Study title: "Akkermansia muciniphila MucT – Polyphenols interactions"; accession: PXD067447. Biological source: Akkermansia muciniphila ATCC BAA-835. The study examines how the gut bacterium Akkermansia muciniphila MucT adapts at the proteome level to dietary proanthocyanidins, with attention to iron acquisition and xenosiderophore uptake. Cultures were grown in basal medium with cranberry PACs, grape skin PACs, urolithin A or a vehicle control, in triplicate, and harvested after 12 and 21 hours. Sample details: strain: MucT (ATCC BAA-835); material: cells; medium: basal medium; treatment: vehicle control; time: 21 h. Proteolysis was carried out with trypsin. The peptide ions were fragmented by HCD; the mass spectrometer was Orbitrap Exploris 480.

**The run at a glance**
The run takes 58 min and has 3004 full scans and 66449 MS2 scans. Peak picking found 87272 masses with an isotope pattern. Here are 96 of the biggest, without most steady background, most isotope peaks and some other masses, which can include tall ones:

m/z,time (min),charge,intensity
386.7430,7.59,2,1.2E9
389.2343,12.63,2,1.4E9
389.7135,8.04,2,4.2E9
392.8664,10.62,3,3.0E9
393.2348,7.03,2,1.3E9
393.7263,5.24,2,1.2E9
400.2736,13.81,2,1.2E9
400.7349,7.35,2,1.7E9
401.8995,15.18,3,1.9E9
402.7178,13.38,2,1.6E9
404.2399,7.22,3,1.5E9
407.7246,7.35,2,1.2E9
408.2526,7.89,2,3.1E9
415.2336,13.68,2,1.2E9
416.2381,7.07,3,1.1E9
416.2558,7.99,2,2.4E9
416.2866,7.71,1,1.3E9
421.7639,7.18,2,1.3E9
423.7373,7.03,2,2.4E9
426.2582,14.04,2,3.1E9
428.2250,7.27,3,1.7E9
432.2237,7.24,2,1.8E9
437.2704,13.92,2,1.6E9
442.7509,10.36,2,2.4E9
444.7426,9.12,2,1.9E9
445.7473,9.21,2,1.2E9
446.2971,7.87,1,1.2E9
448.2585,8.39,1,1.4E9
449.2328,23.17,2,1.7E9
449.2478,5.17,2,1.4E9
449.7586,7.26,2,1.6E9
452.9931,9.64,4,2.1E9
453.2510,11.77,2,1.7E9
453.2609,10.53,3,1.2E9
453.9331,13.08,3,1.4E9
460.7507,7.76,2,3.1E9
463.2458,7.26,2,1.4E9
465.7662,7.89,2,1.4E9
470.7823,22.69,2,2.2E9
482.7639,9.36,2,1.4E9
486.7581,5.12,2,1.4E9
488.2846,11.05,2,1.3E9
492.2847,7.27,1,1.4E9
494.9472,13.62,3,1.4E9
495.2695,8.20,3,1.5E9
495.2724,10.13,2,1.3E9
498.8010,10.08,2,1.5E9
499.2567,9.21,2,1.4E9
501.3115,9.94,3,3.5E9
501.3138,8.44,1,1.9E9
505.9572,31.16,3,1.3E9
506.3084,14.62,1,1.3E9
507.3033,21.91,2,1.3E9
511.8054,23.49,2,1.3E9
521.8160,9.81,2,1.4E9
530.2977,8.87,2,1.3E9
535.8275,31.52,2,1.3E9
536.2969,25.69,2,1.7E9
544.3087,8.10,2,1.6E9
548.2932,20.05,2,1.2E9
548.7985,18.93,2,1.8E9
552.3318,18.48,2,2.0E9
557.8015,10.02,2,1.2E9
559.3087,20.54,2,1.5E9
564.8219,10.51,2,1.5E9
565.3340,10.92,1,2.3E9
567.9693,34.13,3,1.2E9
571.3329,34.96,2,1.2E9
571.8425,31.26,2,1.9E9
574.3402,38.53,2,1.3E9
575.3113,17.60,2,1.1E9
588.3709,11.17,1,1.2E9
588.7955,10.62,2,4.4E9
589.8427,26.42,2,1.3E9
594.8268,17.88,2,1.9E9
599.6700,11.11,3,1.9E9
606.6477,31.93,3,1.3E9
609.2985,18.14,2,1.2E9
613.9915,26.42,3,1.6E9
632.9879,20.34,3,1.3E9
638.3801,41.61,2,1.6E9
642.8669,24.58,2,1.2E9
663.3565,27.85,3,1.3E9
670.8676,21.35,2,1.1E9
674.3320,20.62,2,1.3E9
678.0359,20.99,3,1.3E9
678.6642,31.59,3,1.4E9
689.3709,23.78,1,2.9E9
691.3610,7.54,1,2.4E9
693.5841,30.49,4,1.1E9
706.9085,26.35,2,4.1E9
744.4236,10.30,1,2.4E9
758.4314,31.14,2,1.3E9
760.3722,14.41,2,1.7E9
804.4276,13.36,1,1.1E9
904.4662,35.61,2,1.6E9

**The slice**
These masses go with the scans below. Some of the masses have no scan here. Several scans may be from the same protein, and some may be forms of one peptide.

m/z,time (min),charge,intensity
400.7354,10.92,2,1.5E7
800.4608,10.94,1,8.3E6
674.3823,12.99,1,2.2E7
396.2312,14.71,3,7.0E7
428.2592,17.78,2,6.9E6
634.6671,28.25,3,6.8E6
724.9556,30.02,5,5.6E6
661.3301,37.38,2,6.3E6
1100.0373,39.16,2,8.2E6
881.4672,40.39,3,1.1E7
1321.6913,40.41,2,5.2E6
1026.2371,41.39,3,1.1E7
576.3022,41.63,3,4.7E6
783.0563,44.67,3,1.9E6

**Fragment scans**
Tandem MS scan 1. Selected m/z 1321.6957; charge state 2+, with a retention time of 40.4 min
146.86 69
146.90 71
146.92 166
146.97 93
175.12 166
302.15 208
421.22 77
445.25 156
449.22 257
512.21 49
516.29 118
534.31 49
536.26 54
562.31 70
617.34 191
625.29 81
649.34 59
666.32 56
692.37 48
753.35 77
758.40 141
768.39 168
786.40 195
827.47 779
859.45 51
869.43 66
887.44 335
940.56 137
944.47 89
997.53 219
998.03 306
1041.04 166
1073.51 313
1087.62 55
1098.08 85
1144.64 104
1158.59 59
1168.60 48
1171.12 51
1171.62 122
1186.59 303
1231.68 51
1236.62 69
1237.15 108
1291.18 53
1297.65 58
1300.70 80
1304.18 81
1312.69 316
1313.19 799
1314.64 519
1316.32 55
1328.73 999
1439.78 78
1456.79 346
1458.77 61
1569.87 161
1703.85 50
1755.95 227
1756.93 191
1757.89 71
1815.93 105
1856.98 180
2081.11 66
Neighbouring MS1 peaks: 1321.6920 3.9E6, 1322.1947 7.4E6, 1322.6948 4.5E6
Assigned peaks:
- y1, 175.12
- y4, 445.25
- y5, 516.29
- y6, 617.34
- y8, 827.47
- y9, 940.56
- y10, 1087.62
- y11, 1144.64
- y12, 1231.68
- y13, 1328.73
- y14, 1456.79
- y15, 1569.87
- y17, 1755.95
- y18, 1856.98
- y19++, 997.53
- y20++, 1041.04
- y22++, 1171.12
- b3, 302.15
- b4, 449.22
- b5, 562.31
- b6, 649.34
- b7, 786.40
- b8, 887.44
- b9, 944.47
- b10, 1073.51
- b11, 1186.59
- b12, 1314.64
- b17, 1815.93
- y14-NH3, 1439.78
- b7-H2O, 768.39
- b8-H2O, 869.43
- a4, 421.22
- a5, 534.31
- a7, 758.40
- a8, 859.45
- a11, 1158.59
- precursor-H2O++, 1312.69
- precursor-NH3++, 1313.19
- y19++ isotope, 998.03
- y22++ isotope, 1171.62
Shortlist: {"GIMFISHTGEIQPSGFLPITAGNVR": 0.99}
Protein: Radical SAM domain protein (Amuc_0792, B2UQ91)

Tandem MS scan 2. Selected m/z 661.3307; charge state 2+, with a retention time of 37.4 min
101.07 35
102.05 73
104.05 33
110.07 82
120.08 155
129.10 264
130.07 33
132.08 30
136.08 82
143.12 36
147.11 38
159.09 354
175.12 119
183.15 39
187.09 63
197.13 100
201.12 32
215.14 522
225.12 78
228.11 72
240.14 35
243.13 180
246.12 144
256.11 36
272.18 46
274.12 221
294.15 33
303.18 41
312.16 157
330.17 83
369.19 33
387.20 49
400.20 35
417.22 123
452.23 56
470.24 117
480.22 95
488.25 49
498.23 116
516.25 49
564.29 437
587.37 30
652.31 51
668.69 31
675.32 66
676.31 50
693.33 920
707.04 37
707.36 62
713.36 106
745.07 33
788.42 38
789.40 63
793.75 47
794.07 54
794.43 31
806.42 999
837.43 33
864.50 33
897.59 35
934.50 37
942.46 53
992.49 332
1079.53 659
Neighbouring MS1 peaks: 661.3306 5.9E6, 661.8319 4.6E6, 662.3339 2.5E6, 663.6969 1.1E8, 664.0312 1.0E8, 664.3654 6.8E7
Assigned peaks:
- y1, 175.12
- y2, 303.18
- y3, 417.22
- y4, 564.29
- y5, 693.33
- y6, 806.42
- y7, 992.49
- y8, 1079.53
- b2, 243.13
- b3, 330.17
- b4, 516.25
- y5-H2O, 675.32
- b2-H2O, 225.12
- b3-H2O, 312.16
- b4-H2O, 498.23
- a1, 102.05
- a2, 215.14
- a4, 488.25
- internal LS, 201.12
- internal SW-CO, 246.12
- internal SW-H2O, 256.11
- internal SW, 274.12
- internal LSW-H2O, 369.19
- internal LSW, 387.20
- Imm-Q, 101.07
- Imm-F, 120.08
- Imm-W, 159.09
Shortlist: {"ELSWLEFNQR": 0.99}
Protein: Polyphosphate kinase (ppk, B2UQN5)

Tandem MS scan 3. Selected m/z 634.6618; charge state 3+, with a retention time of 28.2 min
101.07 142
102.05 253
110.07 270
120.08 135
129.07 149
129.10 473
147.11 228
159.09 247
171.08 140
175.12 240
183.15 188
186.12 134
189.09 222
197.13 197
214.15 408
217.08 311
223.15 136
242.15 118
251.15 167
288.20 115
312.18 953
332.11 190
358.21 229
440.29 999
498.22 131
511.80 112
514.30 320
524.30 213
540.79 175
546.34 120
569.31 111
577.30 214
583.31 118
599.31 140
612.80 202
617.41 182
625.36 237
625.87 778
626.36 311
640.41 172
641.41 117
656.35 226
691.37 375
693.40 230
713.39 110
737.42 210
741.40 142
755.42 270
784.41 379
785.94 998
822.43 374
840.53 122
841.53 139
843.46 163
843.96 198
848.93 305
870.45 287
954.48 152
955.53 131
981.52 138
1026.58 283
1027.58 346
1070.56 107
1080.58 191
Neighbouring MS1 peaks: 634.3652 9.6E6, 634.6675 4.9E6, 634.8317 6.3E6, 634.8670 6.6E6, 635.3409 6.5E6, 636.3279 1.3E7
Assigned peaks:
- y1, 147.11
- y12++, 737.42
- y13++, 785.94
- y13+++, 524.30
- y14++, 843.46
- b2, 217.08
- b3, 332.11
- y1-H2O, 129.10
- a2, 189.09
- Imm-E, 102.05
- Imm-H, 110.07
- Imm-F, 120.08
- y14++ isotope, 843.96
Shortlist: {"TDDPGEIYRTHPLFLK": 0.90}
Protein: Radical SAM domain protein (Amuc_0792, B2UQ91)

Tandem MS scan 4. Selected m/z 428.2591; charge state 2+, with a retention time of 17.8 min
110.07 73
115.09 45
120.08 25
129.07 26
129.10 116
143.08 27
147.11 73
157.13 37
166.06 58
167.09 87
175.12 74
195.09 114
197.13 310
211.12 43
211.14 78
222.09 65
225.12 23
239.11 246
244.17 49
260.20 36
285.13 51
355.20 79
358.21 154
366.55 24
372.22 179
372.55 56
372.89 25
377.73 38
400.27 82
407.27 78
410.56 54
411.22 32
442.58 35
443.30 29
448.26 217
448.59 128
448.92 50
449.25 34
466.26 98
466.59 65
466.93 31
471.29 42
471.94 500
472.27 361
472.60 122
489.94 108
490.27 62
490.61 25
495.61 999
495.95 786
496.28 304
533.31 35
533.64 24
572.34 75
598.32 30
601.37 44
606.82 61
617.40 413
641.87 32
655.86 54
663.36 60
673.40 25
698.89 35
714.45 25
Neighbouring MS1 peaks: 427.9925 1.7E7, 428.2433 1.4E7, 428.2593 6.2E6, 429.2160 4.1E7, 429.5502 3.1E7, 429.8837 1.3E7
Assigned peaks:
- y1, 147.11
- y2, 260.20
- y3, 407.27
- y5, 617.40
- y6++, 377.73
- b2, 239.11
- b4, 449.25
- b6++, 355.20
- y1-H2O, 129.10
- a2, 211.12
- Imm-H, 110.07
- Imm-F, 120.08
Shortlist: {"THPLFLK": 0.98}
Protein: Radical SAM domain protein (Amuc_0792, B2UQ91)

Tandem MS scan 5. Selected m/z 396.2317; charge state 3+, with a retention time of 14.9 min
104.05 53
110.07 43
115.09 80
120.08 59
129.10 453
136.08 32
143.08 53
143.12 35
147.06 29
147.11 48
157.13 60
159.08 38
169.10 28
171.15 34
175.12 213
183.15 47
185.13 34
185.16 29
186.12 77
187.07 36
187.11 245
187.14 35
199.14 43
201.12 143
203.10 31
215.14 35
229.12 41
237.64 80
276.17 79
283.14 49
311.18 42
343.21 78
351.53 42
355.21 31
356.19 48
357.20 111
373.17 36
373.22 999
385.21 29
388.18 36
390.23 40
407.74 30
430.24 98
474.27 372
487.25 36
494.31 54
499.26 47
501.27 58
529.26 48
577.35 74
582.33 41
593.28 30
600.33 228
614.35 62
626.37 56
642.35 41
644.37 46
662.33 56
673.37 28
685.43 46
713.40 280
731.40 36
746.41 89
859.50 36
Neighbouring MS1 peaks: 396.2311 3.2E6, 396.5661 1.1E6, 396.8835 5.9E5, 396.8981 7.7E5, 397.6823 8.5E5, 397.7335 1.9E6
Assigned peaks:
- y1, 175.12
- y2, 276.17
- y3, 373.22
- y3++, 187.11
- y4, 474.27
- y4++, 237.64
- y6, 644.37
- y7, 731.40
- b6, 600.33
- b8++, 407.74
- y3-H2O, 355.21
- y3-NH3, 356.19
- y7-H2O++, 357.20
- b6-H2O, 582.33
- precursor-H2O+++, 390.23
- internal LT-CO, 187.14
- internal IS, 201.12
- internal LT, 215.14
- internal DI, 229.12
- internal DISG, 373.17
Shortlist: {"VKDISGLTPTR": 0.98}
Protein: Polyphosphate kinase (ppk, B2UQN5)

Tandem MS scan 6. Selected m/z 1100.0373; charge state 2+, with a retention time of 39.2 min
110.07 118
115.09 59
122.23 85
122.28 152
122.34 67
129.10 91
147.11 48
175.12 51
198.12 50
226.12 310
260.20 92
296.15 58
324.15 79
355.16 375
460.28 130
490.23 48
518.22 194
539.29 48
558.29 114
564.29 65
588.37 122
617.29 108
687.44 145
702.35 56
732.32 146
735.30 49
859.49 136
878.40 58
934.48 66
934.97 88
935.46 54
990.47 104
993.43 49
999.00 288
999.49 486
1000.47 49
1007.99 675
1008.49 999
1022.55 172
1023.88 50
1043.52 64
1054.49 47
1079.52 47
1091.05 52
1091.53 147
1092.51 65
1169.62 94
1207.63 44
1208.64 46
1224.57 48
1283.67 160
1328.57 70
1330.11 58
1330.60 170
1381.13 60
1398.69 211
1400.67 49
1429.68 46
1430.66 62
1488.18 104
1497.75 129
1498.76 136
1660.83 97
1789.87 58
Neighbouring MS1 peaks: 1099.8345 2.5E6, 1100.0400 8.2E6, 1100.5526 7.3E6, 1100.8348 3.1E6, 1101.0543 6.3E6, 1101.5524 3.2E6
Relative to scan 2, the neutral mass is about 877.41 Da heavier. Shared peaks include that scan's y1, y4 and y8.
Assigned peaks:
- y1, 175.12
- y4, 564.29
- y8, 1079.52
- y14++, 934.48
- y15++, 999.00
- b7, 878.40
- y14++ isotope, 934.97
- y15++ isotope, 999.49
Shortlist: {"SDEYINRELSWLEFNQR": 0.80, "SNEYINRELSWLEFNQR via the M+1 peak": 0.10}
More than one peptide fits the precursor and some of the fragments.
Protein: Polyphosphate kinase (ppk, B2UQN5), if the peptide is right
Probably mixed in: LAPQEYVDNFYGDVKAEIK [z=2] - y1 147.11, y2 260.20, y4 460.28, y5 588.37, y6 687.44, b6 702.35, y8 859.49, y9 1022.55, y10 1169.62, y11 1283.67, y12 1398.69, y13 1497.75, y14 1660.83, y15 1789.87

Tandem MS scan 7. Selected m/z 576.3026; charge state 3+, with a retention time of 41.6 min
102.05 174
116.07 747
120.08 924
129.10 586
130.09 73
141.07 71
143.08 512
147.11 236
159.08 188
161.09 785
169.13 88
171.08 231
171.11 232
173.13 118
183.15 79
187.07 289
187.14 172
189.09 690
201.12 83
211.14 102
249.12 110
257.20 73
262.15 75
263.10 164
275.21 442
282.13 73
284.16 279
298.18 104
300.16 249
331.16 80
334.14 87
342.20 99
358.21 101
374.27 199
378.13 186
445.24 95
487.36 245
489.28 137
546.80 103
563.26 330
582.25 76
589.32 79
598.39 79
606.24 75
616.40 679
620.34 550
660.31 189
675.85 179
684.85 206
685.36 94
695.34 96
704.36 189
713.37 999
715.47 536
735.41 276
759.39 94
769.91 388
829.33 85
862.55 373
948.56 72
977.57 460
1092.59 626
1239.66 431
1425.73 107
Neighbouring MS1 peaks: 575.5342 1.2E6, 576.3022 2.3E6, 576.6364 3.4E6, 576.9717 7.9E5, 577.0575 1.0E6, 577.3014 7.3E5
Assigned peaks:
- y1, 147.11
- y2, 275.21
- y3, 374.27
- y4, 487.36
- y5, 616.40
- y6, 715.47
- y7, 862.55
- y8, 977.57
- y8++, 489.28
- y9, 1092.59
- y9++, 546.80
- y10, 1239.66
- y10++, 620.34
- y11++, 684.85
- y12, 1425.73
- y12++, 713.37
- y13++, 769.91
- b2, 189.09
- y1-H2O, 129.10
- y1-NH3, 130.09
- y2-H2O, 257.20
- y5-H2O, 598.39
- y11-H2O++, 675.85
- y12-H2O++, 704.36
- b2-H2O, 171.08
- b3-H2O, 284.16
- a2, 161.09
- internal GE-CO, 159.08
- internal LG, 171.11
- internal GE, 187.07
- internal FD, 263.10
- internal LGE, 300.16
- internal GEF, 334.14
- internal VEL, 342.20
- internal FDD, 378.13
- Imm-E, 102.05
- Imm-F, 120.08
Shortlist: {"STLGEFDDFVELVKK": 0.99}
Protein: Radical SAM domain protein (Amuc_0792, B2UQ91)

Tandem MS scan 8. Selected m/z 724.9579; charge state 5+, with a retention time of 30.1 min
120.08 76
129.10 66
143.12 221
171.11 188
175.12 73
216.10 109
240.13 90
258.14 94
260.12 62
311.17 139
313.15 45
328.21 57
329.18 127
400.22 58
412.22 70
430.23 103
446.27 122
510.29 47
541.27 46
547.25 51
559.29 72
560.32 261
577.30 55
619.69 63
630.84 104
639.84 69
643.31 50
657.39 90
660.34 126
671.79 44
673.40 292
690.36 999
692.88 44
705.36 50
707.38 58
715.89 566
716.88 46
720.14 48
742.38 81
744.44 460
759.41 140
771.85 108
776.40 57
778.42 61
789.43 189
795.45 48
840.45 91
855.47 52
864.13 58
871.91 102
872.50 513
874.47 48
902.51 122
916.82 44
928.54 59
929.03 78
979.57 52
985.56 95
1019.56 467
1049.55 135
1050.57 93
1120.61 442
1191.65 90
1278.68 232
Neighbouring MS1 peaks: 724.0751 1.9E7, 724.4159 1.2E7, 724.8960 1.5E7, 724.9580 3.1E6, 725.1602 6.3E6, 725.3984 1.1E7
Assigned peaks:
- y1, 175.12
- y12++, 671.79
- y14++, 771.85
- y16++, 871.91
- b16++, 874.47
- Imm-F, 120.08
Shortlist: {"LLHTDFHALKEAGVQSMSLSLDGAHESTHDAFR": 0.60}
Protein: Radical SAM domain protein (Amuc_0792, B2UQ91), if the peptide is right
Probably mixed in: TNLAM[Oxidation]LVPPASYR [z=2] - b2 216.10, b3 329.18, b4 400.22, b5 547.25, b6 660.34, y6 690.36, b7 759.41, y7 789.43, y8 902.51, y9 1049.55

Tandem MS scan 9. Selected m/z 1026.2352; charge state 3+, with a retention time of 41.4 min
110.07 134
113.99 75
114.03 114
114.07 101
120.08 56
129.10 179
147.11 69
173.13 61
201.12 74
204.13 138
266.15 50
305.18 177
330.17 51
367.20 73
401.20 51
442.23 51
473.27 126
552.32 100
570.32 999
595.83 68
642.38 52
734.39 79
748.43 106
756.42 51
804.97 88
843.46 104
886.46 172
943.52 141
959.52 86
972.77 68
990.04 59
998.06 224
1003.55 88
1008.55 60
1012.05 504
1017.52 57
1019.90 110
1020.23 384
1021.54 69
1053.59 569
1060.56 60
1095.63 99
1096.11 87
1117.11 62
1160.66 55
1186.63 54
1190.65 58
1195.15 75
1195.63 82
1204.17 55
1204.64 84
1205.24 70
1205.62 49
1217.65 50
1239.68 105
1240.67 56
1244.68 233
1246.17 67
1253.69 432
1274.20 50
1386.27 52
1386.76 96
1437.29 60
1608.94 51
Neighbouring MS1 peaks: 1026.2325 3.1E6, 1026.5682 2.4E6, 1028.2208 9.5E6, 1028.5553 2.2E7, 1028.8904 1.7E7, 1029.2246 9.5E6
Assigned peaks: nothing assigned
Shortlist: unknown

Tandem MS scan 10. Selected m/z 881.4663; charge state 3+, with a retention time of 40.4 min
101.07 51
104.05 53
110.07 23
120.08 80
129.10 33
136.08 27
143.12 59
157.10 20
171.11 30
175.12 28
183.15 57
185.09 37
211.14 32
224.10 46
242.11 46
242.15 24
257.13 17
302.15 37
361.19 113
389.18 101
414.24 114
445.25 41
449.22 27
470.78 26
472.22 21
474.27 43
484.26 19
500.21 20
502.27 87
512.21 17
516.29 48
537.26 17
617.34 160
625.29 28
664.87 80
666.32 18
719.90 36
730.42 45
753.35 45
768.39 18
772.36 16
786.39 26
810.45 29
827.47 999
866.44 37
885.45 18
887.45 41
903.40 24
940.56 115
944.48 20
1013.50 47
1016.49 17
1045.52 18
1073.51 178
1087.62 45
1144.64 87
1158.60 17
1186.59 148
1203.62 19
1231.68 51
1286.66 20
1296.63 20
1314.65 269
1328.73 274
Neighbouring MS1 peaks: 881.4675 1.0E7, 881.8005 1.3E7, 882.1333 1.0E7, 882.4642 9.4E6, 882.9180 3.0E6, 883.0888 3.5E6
The same neutral mass as scan 1, in a different charge state and at about the same time. Recurring here: scan 1's y5, y6, y8, y9, y10, y11, y12 and y13.
Assigned peaks:
- y1, 175.12
- y4, 445.25
- y5, 516.29
- y6, 617.34
- y7, 730.42
- y8, 827.47
- y8++, 414.24
- y9, 940.56
- y9++, 470.78
- y10, 1087.62
- y11, 1144.64
- y12, 1231.68
- y13, 1328.73
- y13++, 664.87
- b2, 171.11
- b3, 302.15
- b4, 449.22
- b7, 786.39
- b8, 887.45
- b10, 1073.51
- b10++, 537.26
- b11, 1186.59
- b12, 1314.65
- y8-NH3, 810.45
- y14-H2O++, 719.90
- b7-H2O, 768.39
- b12-H2O, 1296.63
- a2, 143.12
- a10, 1045.52
- a11, 1158.60
- a12, 1286.66
- internal PS-CO, 157.10
- internal LP-CO, 183.15
- internal PS, 185.09
- internal LP, 211.14
- internal PSG-H2O, 224.10
- internal PSG, 242.11
- internal IQ, 242.15
- internal PSGF, 389.18
- internal PSGFL, 502.27
- Imm-Q, 101.07
- Imm-M, 104.05
- Imm-H, 110.07
- Imm-F, 120.08
Shortlist: {"GIMFISHTGEIQPSGFLPITAGNVR": 0.99}
Protein: Radical SAM domain protein (Amuc_0792, B2UQ91)

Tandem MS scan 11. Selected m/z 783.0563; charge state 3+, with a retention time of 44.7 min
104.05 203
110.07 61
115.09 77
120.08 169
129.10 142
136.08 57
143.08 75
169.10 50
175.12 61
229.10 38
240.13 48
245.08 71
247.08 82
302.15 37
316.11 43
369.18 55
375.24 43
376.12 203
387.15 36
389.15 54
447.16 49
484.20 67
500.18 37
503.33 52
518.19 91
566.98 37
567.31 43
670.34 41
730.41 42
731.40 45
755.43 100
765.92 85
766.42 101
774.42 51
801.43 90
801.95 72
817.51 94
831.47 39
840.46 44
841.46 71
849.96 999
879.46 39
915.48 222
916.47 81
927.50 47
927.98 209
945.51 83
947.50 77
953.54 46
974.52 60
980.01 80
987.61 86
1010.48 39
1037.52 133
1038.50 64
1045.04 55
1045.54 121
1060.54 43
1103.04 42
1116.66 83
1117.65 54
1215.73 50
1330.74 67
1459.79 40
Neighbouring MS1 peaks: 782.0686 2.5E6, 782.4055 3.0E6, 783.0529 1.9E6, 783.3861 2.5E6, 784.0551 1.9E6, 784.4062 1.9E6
Assigned peaks:
- y1, 175.12
- y3, 375.24
- y4, 503.33
- y6, 817.51
- y8, 987.61
- y9, 1116.66
- y10, 1215.73
- y11, 1330.74
- y12, 1459.79
- y12++, 730.41
- y13++, 765.92
- y14++, 801.43
- y15++, 849.96
- y16++, 915.48
- y17++, 980.01
- y18++, 1037.52
- y19++, 1103.04
- b2, 143.08
- b4, 389.15
- b5, 518.19
- y15-NH3++, 841.46
- b5-H2O, 500.18
- a2, 115.09
- internal PA, 169.10
- internal MP, 229.10
- internal PAA, 240.13
- internal DE, 245.08
- internal MD, 247.08
- internal AED, 316.11
- internal PAAE, 369.18
- internal MDE, 376.12
- internal AAED, 387.15
- internal AMDE, 447.16
- internal PAAED, 484.20
- Imm-M, 104.05
- y13++ isotope, 766.42
Shortlist: {"AAMDEMPAAEDVEAVWKKLSR": 0.99}
Protein: Radical SAM domain protein (Amuc_0792, B2UQ91)

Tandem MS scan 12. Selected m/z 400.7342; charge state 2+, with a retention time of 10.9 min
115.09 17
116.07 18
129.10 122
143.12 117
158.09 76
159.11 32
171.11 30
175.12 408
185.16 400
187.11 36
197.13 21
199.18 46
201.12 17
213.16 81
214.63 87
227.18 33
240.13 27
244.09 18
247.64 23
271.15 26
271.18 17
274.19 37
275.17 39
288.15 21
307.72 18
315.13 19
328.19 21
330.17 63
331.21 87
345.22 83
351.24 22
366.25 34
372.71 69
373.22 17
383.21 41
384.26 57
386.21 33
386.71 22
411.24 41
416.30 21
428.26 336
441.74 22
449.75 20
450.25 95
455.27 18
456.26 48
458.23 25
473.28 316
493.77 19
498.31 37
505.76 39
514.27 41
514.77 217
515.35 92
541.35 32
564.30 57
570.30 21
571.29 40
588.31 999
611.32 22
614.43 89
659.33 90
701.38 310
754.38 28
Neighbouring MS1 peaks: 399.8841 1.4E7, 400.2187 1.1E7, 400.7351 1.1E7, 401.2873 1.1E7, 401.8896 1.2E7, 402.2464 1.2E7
Assigned peaks:
- y1, 175.12
- y2, 274.19
- y3, 345.22
- y4, 473.28
- y5, 588.31
- b2, 213.16
- y1-NH3, 158.09
- y4-H2O, 455.27
- y4-NH3, 456.26
- y5-H2O, 570.30
- a2, 185.16
- internal AV-CO, 143.12
- internal AV, 171.11
- internal DQ, 244.09
- internal DQA, 315.13
Shortlist: {"VLDQAVR": 0.99}
Protein: Polyphosphate kinase (ppk, B2UQN5)

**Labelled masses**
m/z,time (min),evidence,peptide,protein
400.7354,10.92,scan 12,VLDQAVR,ppk
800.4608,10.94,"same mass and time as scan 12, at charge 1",VLDQAVR,ppk
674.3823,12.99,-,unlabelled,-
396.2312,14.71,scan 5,VKDISGLTPTR,ppk
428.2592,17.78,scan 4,THPLFLK,Radical SAM domain protein (B2UQ91)
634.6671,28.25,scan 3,TDDPGEIYRTHPLFLK,Radical SAM domain protein (B2UQ91)
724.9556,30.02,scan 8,LLHTDFHALKEAGVQSMSLSLDGAHESTHDAFR (uncertain),"Radical SAM domain protein (B2UQ91), if the peptide is right"
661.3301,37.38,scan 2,ELSWLEFNQR,ppk
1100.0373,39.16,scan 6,SDEYINRELSWLEFNQR (uncertain),"ppk, if the peptide is right"
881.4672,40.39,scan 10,GIMFISHTGEIQPSGFLPITAGNVR,Radical SAM domain protein (B2UQ91)
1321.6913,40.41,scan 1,GIMFISHTGEIQPSGFLPITAGNVR,Radical SAM domain protein (B2UQ91)
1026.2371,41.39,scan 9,unlabelled,-
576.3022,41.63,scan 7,STLGEFDDFVELVKK,Radical SAM domain protein (B2UQ91)
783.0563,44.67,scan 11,AAMDEMPAAEDVEAVWKKLSR,Radical SAM domain protein (B2UQ91)

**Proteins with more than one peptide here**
- Scans 1, 3, 4, 7, 10 and 11: 5 peptides of Radical SAM domain protein (Amuc_0792, B2UQ91). These scans cover residues 166-180, 197-217 and 261-301 of its 353 residues. Scan 8 may belong here too.
- Scans 2, 5 and 12: 3 peptides of Polyphosphate kinase (ppk, B2UQN5). These scans cover residues 9-25 and 65-75 of its 695 residues. Scan 6 may belong here too.